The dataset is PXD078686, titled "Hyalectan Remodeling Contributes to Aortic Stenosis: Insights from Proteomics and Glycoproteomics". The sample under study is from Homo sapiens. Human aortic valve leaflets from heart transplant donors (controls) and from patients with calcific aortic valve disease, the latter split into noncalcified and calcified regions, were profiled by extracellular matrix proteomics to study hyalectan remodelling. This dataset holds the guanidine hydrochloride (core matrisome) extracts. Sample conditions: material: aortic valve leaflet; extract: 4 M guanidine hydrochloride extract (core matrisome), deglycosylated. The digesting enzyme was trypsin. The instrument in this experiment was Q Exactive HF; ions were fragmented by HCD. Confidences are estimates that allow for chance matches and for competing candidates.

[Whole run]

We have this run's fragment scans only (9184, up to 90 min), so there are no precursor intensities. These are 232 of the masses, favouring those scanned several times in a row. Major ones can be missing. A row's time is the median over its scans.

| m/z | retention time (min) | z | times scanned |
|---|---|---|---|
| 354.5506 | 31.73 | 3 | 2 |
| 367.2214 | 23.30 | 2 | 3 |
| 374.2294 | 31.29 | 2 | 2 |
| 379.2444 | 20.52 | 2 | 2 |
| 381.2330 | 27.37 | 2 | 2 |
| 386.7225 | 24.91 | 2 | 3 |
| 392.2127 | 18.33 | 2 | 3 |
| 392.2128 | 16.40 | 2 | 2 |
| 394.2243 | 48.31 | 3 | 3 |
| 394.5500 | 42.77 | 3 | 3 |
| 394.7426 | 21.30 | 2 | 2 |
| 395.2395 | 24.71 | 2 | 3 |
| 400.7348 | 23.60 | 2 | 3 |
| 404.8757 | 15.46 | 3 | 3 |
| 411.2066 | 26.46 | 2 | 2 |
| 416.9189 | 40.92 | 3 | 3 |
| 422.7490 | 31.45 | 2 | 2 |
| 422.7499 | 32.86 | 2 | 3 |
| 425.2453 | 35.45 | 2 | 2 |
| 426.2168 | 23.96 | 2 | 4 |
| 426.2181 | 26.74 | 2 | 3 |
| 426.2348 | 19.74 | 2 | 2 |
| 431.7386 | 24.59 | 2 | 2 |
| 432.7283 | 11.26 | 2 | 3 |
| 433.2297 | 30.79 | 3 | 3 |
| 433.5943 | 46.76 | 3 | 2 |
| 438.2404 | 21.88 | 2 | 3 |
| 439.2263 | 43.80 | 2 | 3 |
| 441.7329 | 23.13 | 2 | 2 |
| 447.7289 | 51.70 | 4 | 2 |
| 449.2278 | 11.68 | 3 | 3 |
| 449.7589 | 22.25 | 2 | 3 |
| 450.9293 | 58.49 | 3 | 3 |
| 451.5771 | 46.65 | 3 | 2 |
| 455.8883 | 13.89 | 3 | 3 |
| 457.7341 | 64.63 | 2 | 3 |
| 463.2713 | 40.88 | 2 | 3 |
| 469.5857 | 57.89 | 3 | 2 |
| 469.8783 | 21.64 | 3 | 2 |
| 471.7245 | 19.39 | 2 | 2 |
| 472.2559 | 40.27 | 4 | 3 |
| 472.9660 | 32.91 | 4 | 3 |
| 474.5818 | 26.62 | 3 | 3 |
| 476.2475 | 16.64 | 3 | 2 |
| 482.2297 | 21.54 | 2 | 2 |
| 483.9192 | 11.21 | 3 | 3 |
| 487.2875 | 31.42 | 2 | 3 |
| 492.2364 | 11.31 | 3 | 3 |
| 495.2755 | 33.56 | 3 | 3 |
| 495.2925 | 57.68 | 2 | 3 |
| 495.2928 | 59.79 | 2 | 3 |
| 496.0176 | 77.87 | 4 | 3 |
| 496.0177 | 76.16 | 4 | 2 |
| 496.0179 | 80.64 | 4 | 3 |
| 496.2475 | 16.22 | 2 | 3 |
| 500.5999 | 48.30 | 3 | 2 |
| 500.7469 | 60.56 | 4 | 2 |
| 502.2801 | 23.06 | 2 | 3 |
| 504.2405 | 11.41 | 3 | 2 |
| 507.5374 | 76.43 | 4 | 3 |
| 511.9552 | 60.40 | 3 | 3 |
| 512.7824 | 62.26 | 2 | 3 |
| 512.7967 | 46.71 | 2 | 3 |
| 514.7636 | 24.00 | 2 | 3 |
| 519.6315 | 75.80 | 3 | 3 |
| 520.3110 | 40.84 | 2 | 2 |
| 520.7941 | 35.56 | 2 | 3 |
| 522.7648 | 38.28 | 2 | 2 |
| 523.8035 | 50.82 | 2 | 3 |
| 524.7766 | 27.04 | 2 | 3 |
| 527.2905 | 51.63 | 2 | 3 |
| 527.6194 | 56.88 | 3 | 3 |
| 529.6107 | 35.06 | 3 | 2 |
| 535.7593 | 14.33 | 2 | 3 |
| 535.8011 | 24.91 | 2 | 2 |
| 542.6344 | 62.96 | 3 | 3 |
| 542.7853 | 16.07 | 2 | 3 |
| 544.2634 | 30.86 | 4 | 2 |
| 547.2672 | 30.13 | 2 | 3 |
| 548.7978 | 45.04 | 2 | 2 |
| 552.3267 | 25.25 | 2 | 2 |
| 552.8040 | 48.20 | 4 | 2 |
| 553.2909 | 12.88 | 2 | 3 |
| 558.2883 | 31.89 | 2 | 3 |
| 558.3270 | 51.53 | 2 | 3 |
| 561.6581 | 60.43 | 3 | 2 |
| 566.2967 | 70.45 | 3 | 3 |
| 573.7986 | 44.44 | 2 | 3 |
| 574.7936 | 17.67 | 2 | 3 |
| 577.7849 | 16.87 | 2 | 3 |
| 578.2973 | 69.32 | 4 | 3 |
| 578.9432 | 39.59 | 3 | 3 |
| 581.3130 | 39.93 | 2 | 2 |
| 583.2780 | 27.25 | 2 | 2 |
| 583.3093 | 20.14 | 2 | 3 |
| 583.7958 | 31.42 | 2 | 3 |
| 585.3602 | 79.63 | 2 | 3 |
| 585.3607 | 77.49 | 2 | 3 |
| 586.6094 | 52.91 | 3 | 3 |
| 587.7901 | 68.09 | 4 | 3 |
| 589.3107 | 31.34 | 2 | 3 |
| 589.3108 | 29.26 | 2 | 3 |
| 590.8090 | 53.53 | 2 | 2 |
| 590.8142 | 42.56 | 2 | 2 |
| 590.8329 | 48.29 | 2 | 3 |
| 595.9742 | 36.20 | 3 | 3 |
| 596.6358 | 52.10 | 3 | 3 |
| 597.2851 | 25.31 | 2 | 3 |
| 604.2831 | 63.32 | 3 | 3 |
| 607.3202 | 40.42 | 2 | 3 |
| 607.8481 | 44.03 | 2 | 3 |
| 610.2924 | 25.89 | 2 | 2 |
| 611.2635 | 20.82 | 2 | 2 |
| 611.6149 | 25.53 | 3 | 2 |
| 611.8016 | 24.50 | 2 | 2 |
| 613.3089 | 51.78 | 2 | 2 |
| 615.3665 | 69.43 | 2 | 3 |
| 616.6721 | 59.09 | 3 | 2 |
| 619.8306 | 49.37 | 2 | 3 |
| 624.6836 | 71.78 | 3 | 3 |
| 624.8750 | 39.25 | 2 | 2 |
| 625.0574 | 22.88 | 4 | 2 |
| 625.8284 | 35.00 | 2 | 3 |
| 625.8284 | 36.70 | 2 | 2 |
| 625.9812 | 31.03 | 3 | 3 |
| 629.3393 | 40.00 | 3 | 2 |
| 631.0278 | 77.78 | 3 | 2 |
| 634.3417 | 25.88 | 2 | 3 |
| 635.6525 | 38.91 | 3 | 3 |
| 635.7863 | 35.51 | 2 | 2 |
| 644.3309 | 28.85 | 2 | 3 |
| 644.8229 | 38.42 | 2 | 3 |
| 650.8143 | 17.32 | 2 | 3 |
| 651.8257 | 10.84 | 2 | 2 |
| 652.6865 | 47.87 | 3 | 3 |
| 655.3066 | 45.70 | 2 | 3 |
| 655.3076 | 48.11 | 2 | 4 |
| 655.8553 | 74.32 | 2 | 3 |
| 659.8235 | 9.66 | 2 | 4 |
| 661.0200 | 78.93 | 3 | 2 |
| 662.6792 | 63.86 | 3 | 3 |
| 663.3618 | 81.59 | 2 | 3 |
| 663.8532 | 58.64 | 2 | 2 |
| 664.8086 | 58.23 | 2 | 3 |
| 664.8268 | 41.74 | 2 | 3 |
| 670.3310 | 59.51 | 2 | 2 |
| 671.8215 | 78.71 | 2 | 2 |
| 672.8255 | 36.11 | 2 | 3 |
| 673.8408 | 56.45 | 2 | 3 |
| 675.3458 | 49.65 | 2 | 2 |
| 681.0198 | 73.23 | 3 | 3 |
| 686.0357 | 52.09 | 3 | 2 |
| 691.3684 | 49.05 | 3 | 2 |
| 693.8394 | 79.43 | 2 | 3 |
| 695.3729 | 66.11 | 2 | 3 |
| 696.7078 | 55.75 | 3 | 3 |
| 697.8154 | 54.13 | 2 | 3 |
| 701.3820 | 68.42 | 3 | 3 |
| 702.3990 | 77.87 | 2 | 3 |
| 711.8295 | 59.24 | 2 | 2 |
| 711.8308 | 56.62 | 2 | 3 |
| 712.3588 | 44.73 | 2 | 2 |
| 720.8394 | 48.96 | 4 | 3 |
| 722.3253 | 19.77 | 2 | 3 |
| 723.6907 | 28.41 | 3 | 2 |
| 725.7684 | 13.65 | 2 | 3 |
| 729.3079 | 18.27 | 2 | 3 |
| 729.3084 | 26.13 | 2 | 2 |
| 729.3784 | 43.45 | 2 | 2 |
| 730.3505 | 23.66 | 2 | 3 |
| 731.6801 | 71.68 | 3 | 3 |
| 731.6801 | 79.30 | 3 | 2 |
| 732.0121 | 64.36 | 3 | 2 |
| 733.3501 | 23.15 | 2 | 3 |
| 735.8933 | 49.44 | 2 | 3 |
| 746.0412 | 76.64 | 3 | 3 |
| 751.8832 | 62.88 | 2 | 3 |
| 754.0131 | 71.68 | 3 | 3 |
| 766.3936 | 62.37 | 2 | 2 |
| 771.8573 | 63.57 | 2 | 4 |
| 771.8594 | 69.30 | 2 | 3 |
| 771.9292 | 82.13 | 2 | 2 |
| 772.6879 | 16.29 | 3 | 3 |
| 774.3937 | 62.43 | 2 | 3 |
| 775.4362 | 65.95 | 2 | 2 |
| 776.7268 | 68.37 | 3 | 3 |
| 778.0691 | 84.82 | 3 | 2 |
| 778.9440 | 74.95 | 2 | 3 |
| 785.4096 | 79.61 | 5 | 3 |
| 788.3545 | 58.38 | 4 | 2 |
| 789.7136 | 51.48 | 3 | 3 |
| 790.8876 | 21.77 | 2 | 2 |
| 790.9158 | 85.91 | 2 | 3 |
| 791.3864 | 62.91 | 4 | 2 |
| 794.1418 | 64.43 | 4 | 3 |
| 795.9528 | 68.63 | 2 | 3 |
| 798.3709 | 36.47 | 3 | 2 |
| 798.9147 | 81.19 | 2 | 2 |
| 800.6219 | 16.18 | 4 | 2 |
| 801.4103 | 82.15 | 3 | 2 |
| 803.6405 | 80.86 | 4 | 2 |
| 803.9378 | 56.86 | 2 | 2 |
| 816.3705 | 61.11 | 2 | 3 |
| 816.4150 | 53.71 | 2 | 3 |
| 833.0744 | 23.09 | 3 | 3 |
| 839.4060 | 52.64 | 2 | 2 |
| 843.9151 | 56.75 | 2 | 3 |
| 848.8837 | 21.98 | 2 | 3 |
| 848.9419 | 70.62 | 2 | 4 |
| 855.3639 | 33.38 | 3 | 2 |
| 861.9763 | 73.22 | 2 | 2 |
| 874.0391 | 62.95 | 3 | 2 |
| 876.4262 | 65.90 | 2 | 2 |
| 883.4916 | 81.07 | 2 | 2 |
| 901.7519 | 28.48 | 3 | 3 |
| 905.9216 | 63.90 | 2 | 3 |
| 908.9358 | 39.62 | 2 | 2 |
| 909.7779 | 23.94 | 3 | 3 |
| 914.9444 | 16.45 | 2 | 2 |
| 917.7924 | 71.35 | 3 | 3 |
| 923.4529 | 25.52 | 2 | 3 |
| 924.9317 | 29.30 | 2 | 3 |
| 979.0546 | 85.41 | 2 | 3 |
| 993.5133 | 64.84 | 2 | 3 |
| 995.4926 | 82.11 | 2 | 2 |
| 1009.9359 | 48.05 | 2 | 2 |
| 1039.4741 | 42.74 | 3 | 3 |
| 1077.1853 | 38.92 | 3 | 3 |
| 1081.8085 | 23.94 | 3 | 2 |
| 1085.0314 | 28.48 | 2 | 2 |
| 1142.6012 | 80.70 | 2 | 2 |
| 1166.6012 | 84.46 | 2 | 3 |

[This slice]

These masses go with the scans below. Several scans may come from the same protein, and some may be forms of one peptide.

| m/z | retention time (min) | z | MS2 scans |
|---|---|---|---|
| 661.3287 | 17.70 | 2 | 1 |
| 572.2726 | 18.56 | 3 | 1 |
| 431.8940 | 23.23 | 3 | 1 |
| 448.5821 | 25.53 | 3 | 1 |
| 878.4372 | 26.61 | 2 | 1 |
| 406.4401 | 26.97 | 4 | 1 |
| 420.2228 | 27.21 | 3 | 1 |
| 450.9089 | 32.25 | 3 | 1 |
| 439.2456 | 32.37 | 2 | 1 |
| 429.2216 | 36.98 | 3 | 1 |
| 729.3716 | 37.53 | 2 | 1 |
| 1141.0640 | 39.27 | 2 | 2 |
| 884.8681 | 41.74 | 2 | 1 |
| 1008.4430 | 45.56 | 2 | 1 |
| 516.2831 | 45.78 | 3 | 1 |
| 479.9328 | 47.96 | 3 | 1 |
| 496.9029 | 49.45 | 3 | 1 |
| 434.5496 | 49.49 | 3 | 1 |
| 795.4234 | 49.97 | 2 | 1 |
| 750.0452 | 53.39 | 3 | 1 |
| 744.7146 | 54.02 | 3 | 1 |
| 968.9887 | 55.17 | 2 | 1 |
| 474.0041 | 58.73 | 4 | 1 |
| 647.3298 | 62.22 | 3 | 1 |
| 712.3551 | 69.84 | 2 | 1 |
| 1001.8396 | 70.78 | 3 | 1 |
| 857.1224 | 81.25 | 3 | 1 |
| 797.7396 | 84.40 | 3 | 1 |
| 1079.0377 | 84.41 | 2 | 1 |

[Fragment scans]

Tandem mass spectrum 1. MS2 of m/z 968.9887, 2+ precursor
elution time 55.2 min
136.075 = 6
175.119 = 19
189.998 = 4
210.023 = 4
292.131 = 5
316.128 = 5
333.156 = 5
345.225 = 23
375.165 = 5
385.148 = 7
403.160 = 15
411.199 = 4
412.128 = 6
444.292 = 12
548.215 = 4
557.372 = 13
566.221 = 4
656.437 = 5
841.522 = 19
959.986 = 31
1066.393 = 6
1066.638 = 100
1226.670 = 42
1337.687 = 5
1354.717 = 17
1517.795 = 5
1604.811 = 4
Identified fragments: y1 +R = 175.119, y3 +AV = 345.225, y4 +V = 444.292, y5 +I = 557.372, y6 +V = 656.437, y8 +GQ = 841.522, y10 +PQ = 1066.638, y11 +C[Carbamidomethyl] = 1226.670, y12 +Q = 1354.717, y13 +Y = 1517.795, y14 +S = 1604.811, b3 +QGF = 333.156, y12-NH3 = 1337.687, b3-NH3 = 316.128, b4-NH3 = 403.160, b5-NH3 = 566.221, prec-H2O++ = 959.986, internal-YQ = 292.131, internal-PQGQ = 411.199, imm Y = 136.075
Peptide: QGFSYQC[Carbamidomethyl]PQGQVIVAVR - confident
From: Dermatopontin (DPT, Q07507)

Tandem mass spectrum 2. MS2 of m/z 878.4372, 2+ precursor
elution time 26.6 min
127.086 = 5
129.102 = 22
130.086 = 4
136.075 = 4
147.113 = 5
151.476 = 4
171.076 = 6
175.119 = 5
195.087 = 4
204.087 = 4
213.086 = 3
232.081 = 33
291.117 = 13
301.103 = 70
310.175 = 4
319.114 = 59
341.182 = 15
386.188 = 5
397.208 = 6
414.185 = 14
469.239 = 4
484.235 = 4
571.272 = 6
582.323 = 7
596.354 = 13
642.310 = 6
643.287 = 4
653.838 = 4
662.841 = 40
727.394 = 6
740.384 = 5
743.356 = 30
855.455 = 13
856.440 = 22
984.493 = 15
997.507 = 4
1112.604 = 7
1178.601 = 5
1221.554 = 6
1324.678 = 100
Identified fragments: y1 +K = 147.113, y2 +Y = 310.175, y3 +S = 397.208, y4 +S = 484.235, y5 +S = 571.272, y6 +A = 642.310, y7 +T = 743.356, y8 +I = 856.440, y9 +Q = 984.493, y10 +K = 1112.604, y12 +PD = 1324.678, y12++ = 662.841, y1-H2O = 129.102, y1-NH3 = 130.086, y12-H2O++ = 653.838, internal-PD = 213.086, internal-PDK = 341.182, internal-PDKQ = 469.239, internal-PDKQI = 582.323, imm Y = 136.075
Peptide: N[Deamidated]NSIPDKQITASSSYK as its M+2 isotope - possible; alternatively NN[Deamidated]SIPDKQITASSSYK as its M+2 isotope - possible
From: Lactadherin (MFGE8, Q08431)

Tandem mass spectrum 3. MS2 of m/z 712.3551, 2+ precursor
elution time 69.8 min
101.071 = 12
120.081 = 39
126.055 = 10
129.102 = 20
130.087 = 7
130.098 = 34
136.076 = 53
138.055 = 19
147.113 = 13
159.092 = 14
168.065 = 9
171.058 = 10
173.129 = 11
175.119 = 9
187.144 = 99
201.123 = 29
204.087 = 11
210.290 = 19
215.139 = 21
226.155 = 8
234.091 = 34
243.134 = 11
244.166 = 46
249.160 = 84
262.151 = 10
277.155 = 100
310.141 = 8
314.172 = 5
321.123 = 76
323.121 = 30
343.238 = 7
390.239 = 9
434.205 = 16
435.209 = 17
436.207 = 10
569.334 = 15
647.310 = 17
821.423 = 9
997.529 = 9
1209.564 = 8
Identified fragments: y1 +K = 147.113, y2 +P = 244.166, y3 +V = 343.238, y7 = 821.423, y10 +DSW = 1209.564, b2 +TI = 215.139, y1-H2O = 129.102, y1-NH3 = 130.087, y2-H2O = 226.155, a2 = 187.144, imm W = 159.092
Peptide: TIDSWM[Oxidation]SIMVPK - likely; alternatively TIDSWMSIM[Oxidation]VPK - unlikely
From: Glia-derived nexin (SERPINE2, P07093)

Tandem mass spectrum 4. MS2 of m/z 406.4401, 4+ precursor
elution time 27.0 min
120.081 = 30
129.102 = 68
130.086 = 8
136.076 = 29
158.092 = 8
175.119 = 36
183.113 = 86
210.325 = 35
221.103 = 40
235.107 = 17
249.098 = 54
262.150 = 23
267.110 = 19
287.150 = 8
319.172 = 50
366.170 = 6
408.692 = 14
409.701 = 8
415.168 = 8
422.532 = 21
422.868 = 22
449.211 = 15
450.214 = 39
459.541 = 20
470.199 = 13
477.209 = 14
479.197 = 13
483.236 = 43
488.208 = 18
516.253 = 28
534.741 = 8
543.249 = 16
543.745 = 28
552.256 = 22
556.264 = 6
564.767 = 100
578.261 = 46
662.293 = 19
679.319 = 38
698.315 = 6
Identified fragments: y1 +R = 175.119, y2 +S = 262.150, y3 +G = 319.172, y4 +M = 450.214, y6 +PD = 662.293, y7++ +R = 409.701, y8++ +F = 483.236, y9++ +Y = 564.767, y10+++ +H = 422.532, y1-NH3 = 158.092, b4-H2O = 477.209, b9-H2O++ = 578.261, internal-EH-H2O = 249.098, internal-EH = 267.110, internal-FRPD = 516.253, imm F = 120.081, imm Y = 136.076, y10+++ isotope = 422.868
Peptide: EVEHYFRPDMGSR - confident
From: Collagen alpha-6(VI) chain (COL6A6, A6NMZ7)

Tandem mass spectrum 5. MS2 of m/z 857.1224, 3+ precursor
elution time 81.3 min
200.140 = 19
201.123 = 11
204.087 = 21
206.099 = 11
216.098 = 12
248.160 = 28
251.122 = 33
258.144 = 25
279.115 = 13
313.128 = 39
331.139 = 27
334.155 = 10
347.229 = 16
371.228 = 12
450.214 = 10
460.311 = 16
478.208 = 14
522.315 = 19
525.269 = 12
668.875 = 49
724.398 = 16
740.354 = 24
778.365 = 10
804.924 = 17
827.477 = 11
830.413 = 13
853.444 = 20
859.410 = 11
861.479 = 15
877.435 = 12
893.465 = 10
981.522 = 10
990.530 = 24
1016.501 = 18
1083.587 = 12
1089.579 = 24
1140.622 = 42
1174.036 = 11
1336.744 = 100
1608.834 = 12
Identified fragments: y2 +TK = 248.160, y3 +V = 347.229, y4 +L = 460.311, y7 +HMV = 827.477, y10 +GQA = 1083.587, y11 +G = 1140.622, y13 +PV = 1336.744, y13++ = 668.875, y16 +GSQ = 1608.834, y16++ = 804.924, y17++ +L = 861.479, b3 +GSW = 331.139, b4 +F = 478.208, y14-NH3++ = 724.398, y20-NH3++ = 981.522, b3-H2O = 313.128, b8-H2O = 830.413, a4 = 450.214, internal-VT = 201.123, internal-SQ = 216.098, internal-TGV = 258.144, internal-WF = 334.155, internal-LTGV = 371.228
Peptide: GSWFLTGVLGSQPVGGQAHMVLVTK - probable
From: Vitamin K-dependent protein Z (PROZ, P22891)

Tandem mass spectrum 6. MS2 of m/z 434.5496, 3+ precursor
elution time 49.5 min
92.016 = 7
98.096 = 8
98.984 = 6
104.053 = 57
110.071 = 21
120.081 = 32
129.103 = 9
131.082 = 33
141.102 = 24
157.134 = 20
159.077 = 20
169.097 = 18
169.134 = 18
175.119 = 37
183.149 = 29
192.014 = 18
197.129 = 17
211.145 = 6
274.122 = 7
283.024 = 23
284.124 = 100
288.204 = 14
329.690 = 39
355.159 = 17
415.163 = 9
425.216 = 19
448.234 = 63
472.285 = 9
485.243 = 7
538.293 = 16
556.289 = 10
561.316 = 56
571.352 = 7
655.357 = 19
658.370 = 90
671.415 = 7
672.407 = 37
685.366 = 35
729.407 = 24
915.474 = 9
Identified fragments: y1 +R = 175.119, y2 +L = 288.204, y3 +C[Carbamidomethyl] = 448.234, y4 +L = 561.316, y5 +P = 658.370, y5++ = 329.690, y6 +A = 729.407, y8 +AD = 915.474, b2 +SA = 159.077, a2 = 131.082, internal-PA-CO = 141.102, internal-PA = 169.097, internal-PL-CO = 183.149, internal-PL = 211.145, internal-LC[Carbamidomethyl] = 274.122, internal-PAD = 284.124, internal-PADA = 355.159, internal-MPAD = 415.163, imm M = 104.053
Peptide: SAMPADAPLC[Carbamidomethyl]LR - confident
From: Fibromodulin (FMOD, Q06828)

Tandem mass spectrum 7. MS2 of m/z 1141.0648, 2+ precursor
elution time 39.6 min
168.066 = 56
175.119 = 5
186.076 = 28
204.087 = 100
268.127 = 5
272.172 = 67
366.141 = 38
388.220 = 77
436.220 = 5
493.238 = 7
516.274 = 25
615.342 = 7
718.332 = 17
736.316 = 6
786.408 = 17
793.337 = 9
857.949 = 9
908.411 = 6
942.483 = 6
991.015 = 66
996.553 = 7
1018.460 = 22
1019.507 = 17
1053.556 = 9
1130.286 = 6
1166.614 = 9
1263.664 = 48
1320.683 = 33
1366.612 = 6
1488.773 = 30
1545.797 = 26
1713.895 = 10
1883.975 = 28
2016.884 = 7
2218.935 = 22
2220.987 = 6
Identified fragments: y1 +R = 175.119, y2 +P = 272.172, y13 = 1488.773, y14 +G = 1545.797, b7 = 736.316, b8 +G = 793.337
Peptide: ANKYDGSGQIAM[Oxidation]TTNLLSQPR - possible
From: Low-density lipoprotein receptor-related protein 2 (LRP2, P98164), if the peptide is right

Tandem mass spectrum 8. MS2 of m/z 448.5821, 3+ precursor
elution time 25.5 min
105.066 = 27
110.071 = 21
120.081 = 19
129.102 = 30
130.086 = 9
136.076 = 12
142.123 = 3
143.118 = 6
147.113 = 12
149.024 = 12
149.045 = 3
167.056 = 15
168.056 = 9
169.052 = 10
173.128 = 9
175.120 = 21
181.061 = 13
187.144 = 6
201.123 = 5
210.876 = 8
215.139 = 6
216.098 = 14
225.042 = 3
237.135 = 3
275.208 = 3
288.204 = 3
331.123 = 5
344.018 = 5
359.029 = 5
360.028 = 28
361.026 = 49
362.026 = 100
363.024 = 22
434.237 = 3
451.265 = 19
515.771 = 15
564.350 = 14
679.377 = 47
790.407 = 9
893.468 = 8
Identified fragments: y1 +K = 147.113, y2 +K = 275.208, y7 = 893.468, y8++ +H = 515.771, b2 +LT = 215.139, b4 +VH = 451.265, y1-H2O = 129.102, y1-NH3 = 130.086, a2 = 187.144, imm H = 110.071, imm F = 120.081
Peptide: LTVHNFDELKK - confident
From: Collagen alpha-6(VI) chain (COL6A6, A6NMZ7)

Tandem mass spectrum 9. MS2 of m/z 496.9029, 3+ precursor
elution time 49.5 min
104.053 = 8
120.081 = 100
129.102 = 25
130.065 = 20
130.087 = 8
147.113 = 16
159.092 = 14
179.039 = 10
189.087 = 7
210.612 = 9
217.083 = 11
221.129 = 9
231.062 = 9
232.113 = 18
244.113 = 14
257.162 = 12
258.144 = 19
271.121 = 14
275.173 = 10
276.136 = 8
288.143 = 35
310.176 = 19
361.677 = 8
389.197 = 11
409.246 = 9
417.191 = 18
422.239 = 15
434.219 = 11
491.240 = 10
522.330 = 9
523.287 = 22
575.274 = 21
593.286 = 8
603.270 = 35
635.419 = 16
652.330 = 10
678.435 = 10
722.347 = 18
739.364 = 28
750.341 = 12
Identified fragments: y1 +K = 147.113, y2 +Q = 275.173, y3 +F = 422.239, y4 +T = 523.287, y5 +E = 652.330, y6 +S = 739.364, b3 +MRE = 417.191, b4 +W = 603.270, b5 +F = 750.341, y1-H2O = 129.102, y1-NH3 = 130.087, y2-H2O = 257.162, y2-NH3 = 258.144, b2-NH3 = 271.121, a3 = 389.197, a4 = 575.274, a5 = 722.347, internal-SE-CO = 189.087, internal-SE = 217.083, internal-FQ = 276.136, imm M = 104.053, imm F = 120.081, imm W = 159.092
Peptide: MREWFSETFQK - confident
From: Apolipoprotein C-I (APOC1, P02654)

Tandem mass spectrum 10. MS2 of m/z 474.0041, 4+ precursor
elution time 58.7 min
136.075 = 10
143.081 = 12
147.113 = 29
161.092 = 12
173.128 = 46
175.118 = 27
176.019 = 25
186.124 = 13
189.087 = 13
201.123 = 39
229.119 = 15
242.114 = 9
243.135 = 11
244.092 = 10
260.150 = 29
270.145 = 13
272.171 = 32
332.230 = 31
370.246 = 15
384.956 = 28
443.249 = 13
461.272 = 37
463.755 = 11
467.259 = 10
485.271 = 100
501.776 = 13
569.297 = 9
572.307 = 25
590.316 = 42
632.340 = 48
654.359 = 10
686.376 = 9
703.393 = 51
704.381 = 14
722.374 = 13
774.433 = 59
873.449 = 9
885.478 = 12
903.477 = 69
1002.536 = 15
Identified fragments: y1 +K = 147.113, y3 +GK = 332.230, y4 +E = 461.272, y5 +E = 590.316, y6 +L = 703.393, y7 +A = 774.433, y8 +E = 903.477, y9 +V = 1002.536, y9++ = 501.776, b3 +KLQ = 370.246, b4 +D = 485.271, b4++ = 243.135, b5 +F = 632.340, y5-H2O = 572.307, y6-NH3 = 686.376, y8-H2O = 885.478, b4-H2O = 467.259, b8-H2O = 873.449, internal-ST-CO = 161.092, internal-TV-CO = 173.128, internal-GK = 186.124, internal-ST = 189.087, internal-TV = 201.123, internal-VE = 229.119, internal-QD = 244.092
Peptide: KLQDFASTVEALEEGKK - confident
From: Myosin-11 (MYH11, P35749)

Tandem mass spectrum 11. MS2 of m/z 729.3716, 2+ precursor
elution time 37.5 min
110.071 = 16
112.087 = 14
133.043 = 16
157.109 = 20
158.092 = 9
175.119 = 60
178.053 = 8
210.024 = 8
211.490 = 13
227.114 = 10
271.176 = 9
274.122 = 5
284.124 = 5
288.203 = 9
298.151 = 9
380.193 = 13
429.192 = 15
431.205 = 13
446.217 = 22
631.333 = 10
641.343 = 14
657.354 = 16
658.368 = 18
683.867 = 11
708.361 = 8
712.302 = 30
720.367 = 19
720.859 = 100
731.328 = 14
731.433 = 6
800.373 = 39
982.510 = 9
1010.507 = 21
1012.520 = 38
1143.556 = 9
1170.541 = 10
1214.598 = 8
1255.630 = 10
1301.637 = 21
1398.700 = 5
Against scan 6, the neutral mass is about 156.10 Da heavier. Shared peaks include that scan's y1, y2 and y5.
Identified fragments: y1 +R = 175.119, y2 +L = 288.203, y5 +PLC[Carbamidomethyl] = 658.368, y9 = 1012.520, y10 +M = 1143.556, y11 +A = 1214.598, y12 +S = 1301.637, b4 = 446.217, b8 = 800.373, b10 +PL = 1010.507, b11 +C[Carbamidomethyl] = 1170.541, y1-H2O = 157.109, y1-NH3 = 158.092, y2-NH3 = 271.176, y3-NH3 = 431.205, y5-NH3 = 641.343, b2-NH3 = 227.114, b3-NH3 = 298.151, b4-NH3 = 429.192, b7-NH3 = 712.302, a10 = 982.510, prec-H2O++ = 720.367, prec-NH3++ = 720.859, internal-LC[Carbamidomethyl] = 274.122, internal-PAD = 284.124, imm R-NH3 = 112.087, imm C(cam) = 133.043
Peptide: RSAMPADAPLC[Carbamidomethyl]LR - confident
From: Fibromodulin (FMOD, Q06828)

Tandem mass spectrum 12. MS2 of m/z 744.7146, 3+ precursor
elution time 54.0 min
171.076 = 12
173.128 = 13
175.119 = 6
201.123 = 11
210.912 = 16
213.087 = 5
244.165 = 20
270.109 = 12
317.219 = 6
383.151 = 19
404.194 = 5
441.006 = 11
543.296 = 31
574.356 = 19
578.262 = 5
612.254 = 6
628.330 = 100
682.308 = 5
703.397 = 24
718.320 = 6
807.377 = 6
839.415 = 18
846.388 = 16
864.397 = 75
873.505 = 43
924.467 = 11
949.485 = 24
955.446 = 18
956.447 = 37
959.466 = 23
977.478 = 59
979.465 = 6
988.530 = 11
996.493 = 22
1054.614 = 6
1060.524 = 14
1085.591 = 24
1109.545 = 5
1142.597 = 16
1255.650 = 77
Identified fragments: y3 +GLK = 317.219, y6 +GSL = 574.356, y7 +E = 703.397, y9 +GL = 873.505, y10 +D = 988.530, y11 +P = 1085.591, y11++ = 543.296, y12 +G = 1142.597, y13 +P[Oxidation] = 1255.650, y13++ = 628.330, b6 = 578.262, b9 +GTA = 807.377, b9++ = 404.194, b10 +G = 864.397, b11 +I = 977.478, b8-H2O = 718.320, b10-H2O = 846.388, b11-H2O = 959.466, a11 = 949.485, internal-P[Oxidation]G = 171.076, internal-SL-CO = 173.128, internal-SL = 201.123, internal-PD = 213.087, internal-GPD = 270.109
Peptide: GHTGPQGTAGIP[Oxidation]GPDGLEGSLGLK - possible
From: Collagen alpha-6(VI) chain (COL6A6, A6NMZ7), if the peptide is right

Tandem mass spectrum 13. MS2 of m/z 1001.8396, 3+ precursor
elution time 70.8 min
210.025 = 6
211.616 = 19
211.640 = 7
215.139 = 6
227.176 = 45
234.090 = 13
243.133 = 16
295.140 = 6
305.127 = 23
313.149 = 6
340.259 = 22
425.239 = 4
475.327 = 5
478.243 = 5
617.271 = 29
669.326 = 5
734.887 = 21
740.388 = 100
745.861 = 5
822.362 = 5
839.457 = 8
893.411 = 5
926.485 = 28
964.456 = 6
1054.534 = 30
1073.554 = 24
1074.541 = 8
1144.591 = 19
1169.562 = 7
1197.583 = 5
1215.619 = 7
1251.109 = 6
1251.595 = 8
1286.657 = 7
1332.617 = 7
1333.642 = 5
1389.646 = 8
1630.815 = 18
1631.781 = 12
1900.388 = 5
Identified fragments: y6 = 740.388, y7 +V = 839.457, y8 +S = 926.485, y9 +F = 1073.554, y10 +A = 1144.591, y11 +A = 1215.619, y12 +A = 1286.657, y15 +SQE = 1630.815, y20++ = 1054.534, y22++ +TE = 1169.562, y23++ +Y = 1251.109, y24++ +Y = 1332.617, b2 +II = 227.176, b3 +L = 340.259, internal-PGSHV = 478.243
Peptide: IILYYTEPGSHVSQEAAAFSVPVMTHR - confident
From: Collagen alpha-1(XV) chain (COL15A1, P39059)

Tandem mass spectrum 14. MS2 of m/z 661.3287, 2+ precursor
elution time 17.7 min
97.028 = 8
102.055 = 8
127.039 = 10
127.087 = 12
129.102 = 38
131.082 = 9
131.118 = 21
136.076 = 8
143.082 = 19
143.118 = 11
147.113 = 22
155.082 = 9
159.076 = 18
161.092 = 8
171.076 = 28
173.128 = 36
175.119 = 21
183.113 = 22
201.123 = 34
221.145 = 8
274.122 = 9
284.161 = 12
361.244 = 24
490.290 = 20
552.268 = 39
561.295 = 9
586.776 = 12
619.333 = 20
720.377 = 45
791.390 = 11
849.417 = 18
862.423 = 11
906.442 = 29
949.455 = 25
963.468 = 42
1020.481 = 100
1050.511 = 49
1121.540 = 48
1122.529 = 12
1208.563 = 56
Identified fragments: y1 +K = 147.113, y3 +TL = 361.244, y4 +E = 490.290, y5 +E = 619.333, y6 +T = 720.377, y7 +E = 849.417, y8 +G = 906.442, y9 +G = 963.468, y10 +G = 1020.481, y11 +T = 1121.540, y12 +S = 1208.563, b2 +IS = 201.123, y1-H2O = 129.102, y11-H2O++ = 552.268, b2-H2O = 183.113, b3-H2O = 284.161, a2 = 173.128, internal-TG-CO = 131.082, internal-TG = 159.076, imm E = 102.055
Peptide: ISTGGGETEETLK - confident
From: Periostin (POSTN, Q15063)

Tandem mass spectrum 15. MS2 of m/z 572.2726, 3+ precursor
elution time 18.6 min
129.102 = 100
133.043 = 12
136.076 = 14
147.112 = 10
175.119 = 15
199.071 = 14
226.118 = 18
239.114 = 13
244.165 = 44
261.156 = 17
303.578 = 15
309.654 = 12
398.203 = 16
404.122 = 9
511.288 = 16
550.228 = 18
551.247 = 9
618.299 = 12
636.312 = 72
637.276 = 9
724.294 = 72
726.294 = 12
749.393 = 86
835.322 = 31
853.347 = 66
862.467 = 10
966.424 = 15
Identified fragments: y1 +K = 147.112, y2 +N = 261.156, y4 +C[Carbamidomethyl]E = 550.228, y6 +SS = 724.294, y7 +E = 853.347, y8 +L = 966.424, b2 +TH = 239.114, b6 = 636.312, b7 +L = 749.393, b8 +L = 862.467, y1-H2O = 129.102, y7-H2O = 835.322, b6-H2O = 618.299, b6-H2O++ = 309.654, internal-PQ = 226.118, internal-PQTA = 398.203, internal-C[Carbamidomethyl]EN = 404.122, internal-PQTAL = 511.288, imm C(cam) = 133.043
Peptide: THPQTALLESSC[Carbamidomethyl]ENK - confident
From: Matrilin-2 (MATN2, O00339)

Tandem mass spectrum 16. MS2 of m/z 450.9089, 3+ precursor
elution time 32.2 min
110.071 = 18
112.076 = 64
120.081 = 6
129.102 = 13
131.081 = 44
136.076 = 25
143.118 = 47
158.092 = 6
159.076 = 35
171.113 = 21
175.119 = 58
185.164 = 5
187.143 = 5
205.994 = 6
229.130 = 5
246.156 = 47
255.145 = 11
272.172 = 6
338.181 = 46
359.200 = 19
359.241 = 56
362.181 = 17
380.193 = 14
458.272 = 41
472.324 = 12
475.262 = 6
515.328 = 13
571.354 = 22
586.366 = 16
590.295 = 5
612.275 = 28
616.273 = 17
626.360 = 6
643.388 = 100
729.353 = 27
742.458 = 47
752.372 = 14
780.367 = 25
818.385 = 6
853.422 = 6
Identified fragments: y1 +R = 175.119, y2 +P = 272.172, y3 +S = 359.200, y4 +V = 458.272, y5 +L = 571.354, b4 = 612.275, b6 +PA = 780.367, y1-NH3 = 158.092, y2-NH3 = 255.145, a6 = 752.372, imm Y = 136.076
Peptide: YRYEPALVSPR - confident
From: Hyaluronan and proteoglycan link protein 3 (HAPLN3, Q96S86)
Further peaks fit a co-eluting peptide: SAVGNLALR/2 at m/z 450.77, with b2 = 159.076, y3 = 359.241, y4 = 472.324, y5 = 586.366, y6 = 643.388, y7 = 742.458

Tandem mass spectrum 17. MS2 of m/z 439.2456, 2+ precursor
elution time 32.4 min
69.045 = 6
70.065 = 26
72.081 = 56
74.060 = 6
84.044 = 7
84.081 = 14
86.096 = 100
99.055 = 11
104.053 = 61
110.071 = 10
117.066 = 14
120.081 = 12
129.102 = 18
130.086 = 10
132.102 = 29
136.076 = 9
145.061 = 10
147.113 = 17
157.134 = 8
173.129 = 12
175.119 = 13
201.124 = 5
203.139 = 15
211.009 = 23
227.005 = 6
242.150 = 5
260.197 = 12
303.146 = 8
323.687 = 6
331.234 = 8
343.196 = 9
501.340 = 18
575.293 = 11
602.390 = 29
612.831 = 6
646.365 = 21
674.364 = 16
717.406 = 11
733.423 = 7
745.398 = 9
Identified fragments: y1 +K = 147.113, y2 +L = 260.197, y3 +A = 331.234, y5 +GL = 501.340, y6 +T = 602.390, y7 +M = 733.423, b2 +GS = 145.061, y1-H2O = 129.102, y1-NH3 = 130.086, a2 = 117.066, internal-GLA = 242.150, internal-TGLA = 343.196, imm T = 74.060, imm K-NH3 = 84.081, imm L/I = 86.096, imm M = 104.053
Peptide: GSMTGLALK - confident
From: Matrilin-2 (MATN2, O00339)

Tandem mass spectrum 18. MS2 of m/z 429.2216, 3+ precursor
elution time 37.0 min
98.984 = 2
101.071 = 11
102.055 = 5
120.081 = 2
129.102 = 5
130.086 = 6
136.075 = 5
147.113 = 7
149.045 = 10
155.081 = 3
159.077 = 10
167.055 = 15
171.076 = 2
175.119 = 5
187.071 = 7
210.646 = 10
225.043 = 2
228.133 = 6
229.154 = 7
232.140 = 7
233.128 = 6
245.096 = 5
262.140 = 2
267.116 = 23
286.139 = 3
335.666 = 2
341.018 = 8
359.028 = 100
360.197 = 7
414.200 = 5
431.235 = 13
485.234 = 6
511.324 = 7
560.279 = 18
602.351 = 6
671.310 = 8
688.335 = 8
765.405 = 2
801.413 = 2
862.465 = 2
Identified fragments: y1 +R = 175.119, y2 +G = 232.140, y3 +Q = 360.197, y4 +A = 431.235, y5 +E = 560.279, y6 +Q = 688.335, y7 +L = 801.413, b2 +DA = 187.071, b3 +V = 286.139, b4 +Q = 414.200, b5 +A = 485.234, y6-NH3 = 671.310, y6-H2O++ = 335.666, a2 = 159.077, imm Q = 101.071, imm E = 102.055
Peptide: DAVQALQEAQGR - confident
From: C-type lectin domain family 11 member A (CLEC11A, Q9Y240)

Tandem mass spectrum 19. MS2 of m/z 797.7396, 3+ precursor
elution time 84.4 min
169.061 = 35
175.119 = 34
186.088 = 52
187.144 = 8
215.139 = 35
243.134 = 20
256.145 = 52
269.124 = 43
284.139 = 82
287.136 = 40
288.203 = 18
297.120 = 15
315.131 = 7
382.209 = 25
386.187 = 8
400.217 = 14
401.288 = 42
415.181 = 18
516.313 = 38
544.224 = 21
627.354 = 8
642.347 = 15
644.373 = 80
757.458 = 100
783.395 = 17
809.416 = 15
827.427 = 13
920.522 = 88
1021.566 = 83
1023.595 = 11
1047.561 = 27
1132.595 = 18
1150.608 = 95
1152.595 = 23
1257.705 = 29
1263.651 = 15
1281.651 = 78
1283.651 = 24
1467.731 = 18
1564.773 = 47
Identified fragments: y1 +R = 175.119, y2 +L = 288.203, y3 +I = 401.288, y4 +D = 516.313, y5 +Q = 644.373, y6 +L = 757.458, y7 +Y = 920.522, y8 +T = 1021.566, y9 +E = 1150.608, y10 +M = 1281.651, y11 +W = 1467.731, y12 +P = 1564.773, b2 +GQ = 186.088, b3 +T = 287.136, b4 +L = 400.217, b6 +LE = 642.347, b8 +GQ = 827.427, y9-H2O = 1132.595, y10-H2O = 1263.651, b2-NH3 = 169.061, b3-H2O = 269.124, b4-H2O = 382.209, b8-H2O = 809.416, internal-TL-CO = 187.144, internal-TL = 215.139, internal-LE = 243.134, internal-PW-CO = 256.145, internal-PW = 284.139, internal-EGQ-H2O = 297.120, internal-EGQ = 315.131, internal-PWM = 415.181, internal-PWME = 544.224
Peptide: GQTLLEGQPWMETYLQDILR - confident
From: Collagen alpha-6(VI) chain (COL6A6, A6NMZ7)

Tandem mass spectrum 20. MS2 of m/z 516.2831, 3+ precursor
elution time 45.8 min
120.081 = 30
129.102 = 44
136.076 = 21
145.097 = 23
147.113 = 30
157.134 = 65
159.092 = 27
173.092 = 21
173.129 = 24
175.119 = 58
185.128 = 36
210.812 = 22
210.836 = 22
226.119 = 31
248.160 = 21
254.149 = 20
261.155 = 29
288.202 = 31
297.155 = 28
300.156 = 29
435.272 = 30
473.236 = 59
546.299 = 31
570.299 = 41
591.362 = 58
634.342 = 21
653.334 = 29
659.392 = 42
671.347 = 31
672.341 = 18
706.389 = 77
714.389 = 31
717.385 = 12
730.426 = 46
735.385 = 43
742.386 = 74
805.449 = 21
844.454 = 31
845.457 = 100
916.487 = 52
Identified fragments: y1 +R = 175.119, y2 +I = 288.202, y3 +F = 435.272, y5 +GV = 591.362, y6 +D = 706.389, b5 = 570.299, b6 +T = 671.347, b7 +A = 742.386, b6-H2O = 653.334, a7 = 714.389, imm F = 120.081
Peptide: RQAVDTAVDGVFIR - confident
From: Inter-alpha-trypsin inhibitor heavy chain H1 (ITIH1, P19827)

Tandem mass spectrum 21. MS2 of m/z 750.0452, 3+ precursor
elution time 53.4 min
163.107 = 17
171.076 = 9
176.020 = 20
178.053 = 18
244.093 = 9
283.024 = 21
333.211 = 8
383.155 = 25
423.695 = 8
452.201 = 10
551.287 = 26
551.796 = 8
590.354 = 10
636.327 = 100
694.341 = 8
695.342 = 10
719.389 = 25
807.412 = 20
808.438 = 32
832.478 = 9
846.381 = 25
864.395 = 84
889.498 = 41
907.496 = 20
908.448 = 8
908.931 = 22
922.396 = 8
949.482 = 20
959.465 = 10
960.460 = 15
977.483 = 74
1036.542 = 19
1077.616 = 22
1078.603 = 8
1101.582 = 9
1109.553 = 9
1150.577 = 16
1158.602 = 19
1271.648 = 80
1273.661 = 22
Identified fragments: nothing assigned
Peptide: no peptide assigned

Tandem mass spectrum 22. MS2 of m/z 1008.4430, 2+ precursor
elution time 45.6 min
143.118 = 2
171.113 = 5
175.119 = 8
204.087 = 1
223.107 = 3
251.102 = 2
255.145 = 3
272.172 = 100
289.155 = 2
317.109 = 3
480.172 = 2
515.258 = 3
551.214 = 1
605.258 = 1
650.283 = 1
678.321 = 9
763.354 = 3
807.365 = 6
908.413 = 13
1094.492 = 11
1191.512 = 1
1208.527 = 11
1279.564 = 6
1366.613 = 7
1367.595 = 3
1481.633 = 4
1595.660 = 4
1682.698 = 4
Identified fragments: y1 +R = 175.119, y2 +P = 272.172, y4 +QD = 515.258, y5 +Y = 678.321, y6 +E = 807.365, y7 +T = 908.413, y8 +W = 1094.492, y9 +N = 1208.527, y10 +A = 1279.564, y11 +S = 1366.613, y12 +D = 1481.633, y13 +N = 1595.660, y14 +S = 1682.698, b2 +VA = 171.113, b6 = 650.283, y2-NH3 = 255.145, b11-H2O = 1191.512, a2 = 143.118, internal-YS-CO = 223.107, internal-YS = 251.102, internal-SND = 317.109, internal-YSND = 480.172
Peptide: VAYSNDSANWTEYQDPR - confident
From: Lactadherin (MFGE8, Q08431)

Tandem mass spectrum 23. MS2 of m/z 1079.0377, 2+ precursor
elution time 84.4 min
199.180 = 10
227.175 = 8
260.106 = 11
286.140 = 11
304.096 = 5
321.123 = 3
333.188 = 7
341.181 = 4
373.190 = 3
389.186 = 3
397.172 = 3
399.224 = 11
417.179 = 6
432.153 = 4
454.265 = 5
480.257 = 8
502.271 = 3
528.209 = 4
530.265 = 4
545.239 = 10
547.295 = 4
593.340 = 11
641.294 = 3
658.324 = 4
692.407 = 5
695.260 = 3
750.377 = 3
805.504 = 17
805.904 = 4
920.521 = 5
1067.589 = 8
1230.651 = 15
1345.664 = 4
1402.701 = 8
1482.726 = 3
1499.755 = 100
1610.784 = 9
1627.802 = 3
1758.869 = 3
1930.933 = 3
Identified fragments: y3 +GTR = 333.188, y4 +F = 480.257, y5 +L = 593.340, y6 +V = 692.407, y8 +DL = 920.521, y9 +F = 1067.589, y10 +Y = 1230.651, y12 +GD = 1402.701, y13 +P = 1499.755, y13++ = 750.377, y14 +Q = 1627.802, b2 +IL = 227.175, b4 +GD = 399.224, b5 +M = 530.265, b6 +Q = 658.324, y13-NH3 = 1482.726, y14-NH3 = 1610.784, y14-NH3++ = 805.904, b6-NH3 = 641.294, a2 = 199.180, a5 = 502.271, internal-MQ = 260.106, internal-LGD = 286.140, internal-GDM = 304.096, internal-LGDM = 417.179, internal-GDMQ = 432.153
Peptide: ILGDMQPGDYFDLVLFGTR - confident
From: Inter-alpha-trypsin inhibitor heavy chain H1 (ITIH1, P19827)

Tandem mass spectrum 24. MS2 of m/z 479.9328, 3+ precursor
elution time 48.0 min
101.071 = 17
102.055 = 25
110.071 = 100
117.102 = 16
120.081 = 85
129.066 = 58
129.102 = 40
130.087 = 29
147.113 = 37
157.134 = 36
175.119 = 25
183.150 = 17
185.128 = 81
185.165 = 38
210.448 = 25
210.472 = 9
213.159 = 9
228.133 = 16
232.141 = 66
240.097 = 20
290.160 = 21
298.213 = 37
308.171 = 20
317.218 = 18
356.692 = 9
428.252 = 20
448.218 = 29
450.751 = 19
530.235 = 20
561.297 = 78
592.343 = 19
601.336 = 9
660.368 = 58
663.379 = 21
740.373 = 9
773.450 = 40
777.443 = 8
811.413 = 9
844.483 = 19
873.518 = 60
Identified fragments: y1 +K = 147.113, y3 +GL = 317.218, y5 +FQ = 592.343, y6 +A = 663.379, y8 +PL = 873.518, y1-H2O = 129.102, y1-NH3 = 130.087, y4-NH3 = 428.252, b2-H2O = 240.097, a1 = 102.055, internal-GIH = 308.171, imm Q = 101.071, imm H = 110.071, imm F = 120.081
Peptide: EQGIHPLAFQGLK - probable
From: Podocan (PODN, Q7Z5L7)
Further peaks fit a co-eluting peptide: IALVITDGR/2 at m/z 479.29, with y1 = 175.119, b2 = 185.128, y2 = 232.141, b3 = 298.213, y4 = 448.218, y5 = 561.297, y6 = 660.368, y7 = 773.450, y8 = 844.483

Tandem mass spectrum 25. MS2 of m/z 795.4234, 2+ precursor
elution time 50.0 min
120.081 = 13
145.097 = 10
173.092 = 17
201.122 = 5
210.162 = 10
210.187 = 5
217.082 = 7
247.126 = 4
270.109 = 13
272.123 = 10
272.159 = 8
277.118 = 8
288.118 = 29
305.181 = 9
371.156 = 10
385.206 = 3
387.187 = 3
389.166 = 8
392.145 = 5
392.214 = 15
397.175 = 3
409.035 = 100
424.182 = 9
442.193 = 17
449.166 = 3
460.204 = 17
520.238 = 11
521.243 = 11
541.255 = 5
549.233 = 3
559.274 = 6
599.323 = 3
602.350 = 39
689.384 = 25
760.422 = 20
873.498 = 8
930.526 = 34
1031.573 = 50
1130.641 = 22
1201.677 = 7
Identified fragments: y3 +TGK = 305.181, y4 +S = 392.214, y6 +PL = 602.350, y7 +S = 689.384, y8 +A = 760.422, y9 +L = 873.498, y10 +G = 930.526, y11 +T = 1031.573, y12 +V = 1130.641, y13 +A = 1201.677, b2 +TA = 173.092, b3 +D = 288.118, b4 +T = 389.166, b5 +A = 460.204, b6 +V = 559.274, b3-H2O = 270.109, b4-H2O = 371.156, b5-H2O = 442.193, b6-H2O = 541.255, a2 = 145.097, internal-VT = 201.122, internal-DT = 217.082, internal-TAV = 272.159, internal-SPLS = 385.206, internal-DTAV = 387.187
Peptide: TADTAVTGLASPLSTGK - confident
From: Collagen alpha-1(XV) chain (COL15A1, P39059)

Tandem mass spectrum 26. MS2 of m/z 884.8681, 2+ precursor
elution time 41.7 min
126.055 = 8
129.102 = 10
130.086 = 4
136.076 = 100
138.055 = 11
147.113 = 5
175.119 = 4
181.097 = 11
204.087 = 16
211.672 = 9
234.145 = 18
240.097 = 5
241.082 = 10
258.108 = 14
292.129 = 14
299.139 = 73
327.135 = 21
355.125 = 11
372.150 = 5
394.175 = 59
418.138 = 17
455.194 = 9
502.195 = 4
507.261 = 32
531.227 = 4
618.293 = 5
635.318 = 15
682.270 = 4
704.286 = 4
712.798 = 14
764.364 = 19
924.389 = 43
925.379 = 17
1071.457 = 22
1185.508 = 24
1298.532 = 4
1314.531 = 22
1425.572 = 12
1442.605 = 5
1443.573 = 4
Identified fragments: y1 +K = 147.113, y2 +S = 234.145, y3 +C[Carbamidomethyl] = 394.175, y4 +I = 507.261, y5 +Q = 635.318, y6 +E = 764.364, y7 +C[Carbamidomethyl] = 924.389, y8 +F = 1071.457, y9 +N = 1185.508, y10 +E = 1314.531, y11 +Q = 1442.605, b2 +YY = 327.135, b3 +Q = 455.194, y1-H2O = 129.102, y1-NH3 = 130.086, y5-NH3 = 618.293, y11-NH3 = 1425.572, y11-H2O++ = 712.798, a2 = 299.139, internal-QE-H2O = 240.097, internal-QE = 258.108, internal-YQ = 292.129, internal-QEN = 372.150, internal-C[Carbamidomethyl]EQ = 418.138, internal-C[Carbamidomethyl]EQI = 531.227, imm Y = 136.076
Peptide: YYQENFC[Carbamidomethyl]EQIC[Carbamidomethyl]SK - confident
From: Complement component C6 (C6, P13671)

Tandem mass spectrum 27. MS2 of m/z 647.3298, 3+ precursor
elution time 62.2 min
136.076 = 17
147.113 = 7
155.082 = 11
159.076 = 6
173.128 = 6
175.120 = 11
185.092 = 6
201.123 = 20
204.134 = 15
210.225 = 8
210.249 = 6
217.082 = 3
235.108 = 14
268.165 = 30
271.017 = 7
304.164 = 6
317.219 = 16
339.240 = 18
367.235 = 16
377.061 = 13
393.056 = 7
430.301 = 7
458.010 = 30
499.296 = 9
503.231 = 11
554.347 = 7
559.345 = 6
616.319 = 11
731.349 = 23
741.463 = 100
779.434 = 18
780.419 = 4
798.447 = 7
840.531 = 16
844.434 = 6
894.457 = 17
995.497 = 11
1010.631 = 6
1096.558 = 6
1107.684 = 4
Identified fragments: y1 +R = 175.120, y8 = 995.497, b4 = 503.231, b5 +I = 616.319, imm Y = 136.076
Peptide: VSC[Carbamidomethyl]RITDLYTDLRDGR - probable
From: Spectrin beta chain, non-erythrocytic 1 (SPTBN1, Q01082)

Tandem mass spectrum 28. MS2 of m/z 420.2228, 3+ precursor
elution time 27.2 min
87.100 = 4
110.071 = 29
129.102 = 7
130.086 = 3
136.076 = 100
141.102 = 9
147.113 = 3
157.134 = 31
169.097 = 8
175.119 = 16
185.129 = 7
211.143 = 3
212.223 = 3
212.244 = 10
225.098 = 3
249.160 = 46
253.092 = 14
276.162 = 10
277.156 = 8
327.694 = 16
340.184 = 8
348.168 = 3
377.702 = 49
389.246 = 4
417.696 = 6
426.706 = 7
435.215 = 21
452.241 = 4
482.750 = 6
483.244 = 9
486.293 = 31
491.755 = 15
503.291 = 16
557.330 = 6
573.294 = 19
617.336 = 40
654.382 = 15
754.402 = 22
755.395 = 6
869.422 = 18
Identified fragments: y1 +R = 175.119, y2 +T = 276.162, y3 +L = 389.246, y4 +N = 503.291, y5 +N = 617.336, y6 +H = 754.402, y6++ = 377.702, y7 +D = 869.422, y7++ = 435.215, y8++ +L = 491.755, y9++ +Y = 573.294, b2 +LY = 277.156, y8-H2O++ = 482.750, b7-H2O++ = 426.706, b8-H2O++ = 483.244, a2 = 249.160, internal-DH-CO = 225.098, internal-DH = 253.092, imm H = 110.071, imm Y = 136.076
Peptide: LYLDHNNLTR - confident
From: Fibromodulin (FMOD, Q06828)

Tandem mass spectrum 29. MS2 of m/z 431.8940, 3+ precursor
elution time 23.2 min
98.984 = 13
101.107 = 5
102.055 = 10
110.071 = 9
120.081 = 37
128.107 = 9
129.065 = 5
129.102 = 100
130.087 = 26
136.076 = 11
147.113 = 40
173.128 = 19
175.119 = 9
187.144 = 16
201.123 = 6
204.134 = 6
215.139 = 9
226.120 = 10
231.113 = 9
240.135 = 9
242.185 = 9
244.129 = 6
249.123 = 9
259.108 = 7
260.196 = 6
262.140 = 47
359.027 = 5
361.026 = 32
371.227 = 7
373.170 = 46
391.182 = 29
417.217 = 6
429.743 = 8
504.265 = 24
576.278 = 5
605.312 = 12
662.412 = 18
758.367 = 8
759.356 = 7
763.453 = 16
Identified fragments: y1 +K = 147.113, y2 +D = 262.140, y3 +E = 391.182, y4 +L = 504.265, y5 +T = 605.312, b2 +LK = 242.185, b3 +E = 371.227, y1-H2O = 129.102, y1-NH3 = 130.087, y2-H2O = 244.129, y3-H2O = 373.170, y7-H2O = 758.367, y7-NH3 = 759.356, internal-TL-CO = 187.144, internal-TL = 215.139, imm K = 101.107, imm E = 102.055, imm F = 120.081
Peptide: LKEFGNTLEDK - confident
From: Apolipoprotein C-I (APOC1, P02654)

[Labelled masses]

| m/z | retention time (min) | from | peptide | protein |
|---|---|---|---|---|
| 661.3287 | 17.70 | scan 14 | ISTGGGETEETLK | POSTN |
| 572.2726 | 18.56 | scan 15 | THPQTALLESSC[Carbamidomethyl]ENK | MATN2 |
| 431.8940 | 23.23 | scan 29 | LKEFGNTLEDK | APOC1 |
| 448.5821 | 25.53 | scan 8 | LTVHNFDELKK | COL6A6 |
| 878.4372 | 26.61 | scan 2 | N[Deamidated]NSIPDKQITASSSYK as its M+2 isotope (uncertain) | MFGE8 |
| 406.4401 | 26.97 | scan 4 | EVEHYFRPDMGSR | COL6A6 |
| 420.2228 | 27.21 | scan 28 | LYLDHNNLTR | FMOD |
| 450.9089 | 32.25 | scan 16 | YRYEPALVSPR | HAPLN3 |
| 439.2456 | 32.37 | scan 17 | GSMTGLALK | MATN2 |
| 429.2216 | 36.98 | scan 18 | DAVQALQEAQGR | CLEC11A |
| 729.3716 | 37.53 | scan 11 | RSAMPADAPLC[Carbamidomethyl]LR | FMOD |
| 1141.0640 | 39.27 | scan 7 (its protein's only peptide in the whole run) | ANKYDGSGQIAM[Oxidation]TTNLLSQPR (uncertain) | LRP2, if the peptide is right (rests on one peptide) |
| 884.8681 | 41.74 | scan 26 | YYQENFC[Carbamidomethyl]EQIC[Carbamidomethyl]SK | C6 |
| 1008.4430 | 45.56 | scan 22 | VAYSNDSANWTEYQDPR | MFGE8 |
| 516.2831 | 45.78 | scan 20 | RQAVDTAVDGVFIR | ITIH1 |
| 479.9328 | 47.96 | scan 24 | EQGIHPLAFQGLK | PODN |
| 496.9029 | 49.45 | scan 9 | MREWFSETFQK | APOC1 |
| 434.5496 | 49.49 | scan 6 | SAMPADAPLC[Carbamidomethyl]LR | FMOD |
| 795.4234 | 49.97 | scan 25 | TADTAVTGLASPLSTGK | COL15A1 |
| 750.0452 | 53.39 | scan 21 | unassigned | - |
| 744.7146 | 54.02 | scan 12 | GHTGPQGTAGIP[Oxidation]GPDGLEGSLGLK (only a guess) | COL6A6, if the peptide is right |
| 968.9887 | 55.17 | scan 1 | QGFSYQC[Carbamidomethyl]PQGQVIVAVR | DPT |
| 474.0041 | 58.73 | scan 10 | KLQDFASTVEALEEGKK | MYH11 |
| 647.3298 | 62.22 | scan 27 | VSC[Carbamidomethyl]RITDLYTDLRDGR | SPTBN1 |
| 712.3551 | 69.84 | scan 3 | TIDSWM[Oxidation]SIMVPK (site uncertain) | SERPINE2 |
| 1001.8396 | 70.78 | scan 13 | IILYYTEPGSHVSQEAAAFSVPVMTHR | COL15A1 |
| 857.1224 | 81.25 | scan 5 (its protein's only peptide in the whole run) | GSWFLTGVLGSQPVGGQAHMVLVTK | PROZ (rests on one peptide) |
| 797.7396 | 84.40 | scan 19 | GQTLLEGQPWMETYLQDILR | COL6A6 |
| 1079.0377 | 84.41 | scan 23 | ILGDMQPGDYFDLVLFGTR | ITIH1 |

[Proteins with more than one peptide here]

- Scans 2 and 22: 2 peptides of Lactadherin (MFGE8, Q08431). These scans cover residues 238-253 and 321-337 of its 387 residues.
- Scans 4, 8 and 19: 3 peptides of Collagen alpha-6(VI) chain (COL6A6, A6NMZ7). These scans cover residues 1085-1097, 1156-1166 and 1200-1219 of its 2263 residues. Scan 12 may belong here too.
- Scans 6, 11 and 28: 3 peptides of Fibromodulin (FMOD, Q06828). These scans cover residues 160-169 and 357-369 of its 376 residues.
- Scans 9 and 29: 2 peptides of Apolipoprotein C-I (APOC1, P02654). These scans cover residues 37-47 and 64-74 of its 83 residues.
- Scans 13 and 25: 2 peptides of Collagen alpha-1(XV) chain (COL15A1, P39059). These scans cover residues 134-160 and 1344-1360 of its 1388 residues.
- Scans 15 and 17: 2 peptides of Matrilin-2 (MATN2, O00339). These scans cover residues 40-54 and 731-739 of its 956 residues.
- Scans 20 and 23: 2 peptides of Inter-alpha-trypsin inhibitor heavy chain H1 (ITIH1, P19827). These scans cover residues 41-54 and 318-336 of its 911 residues.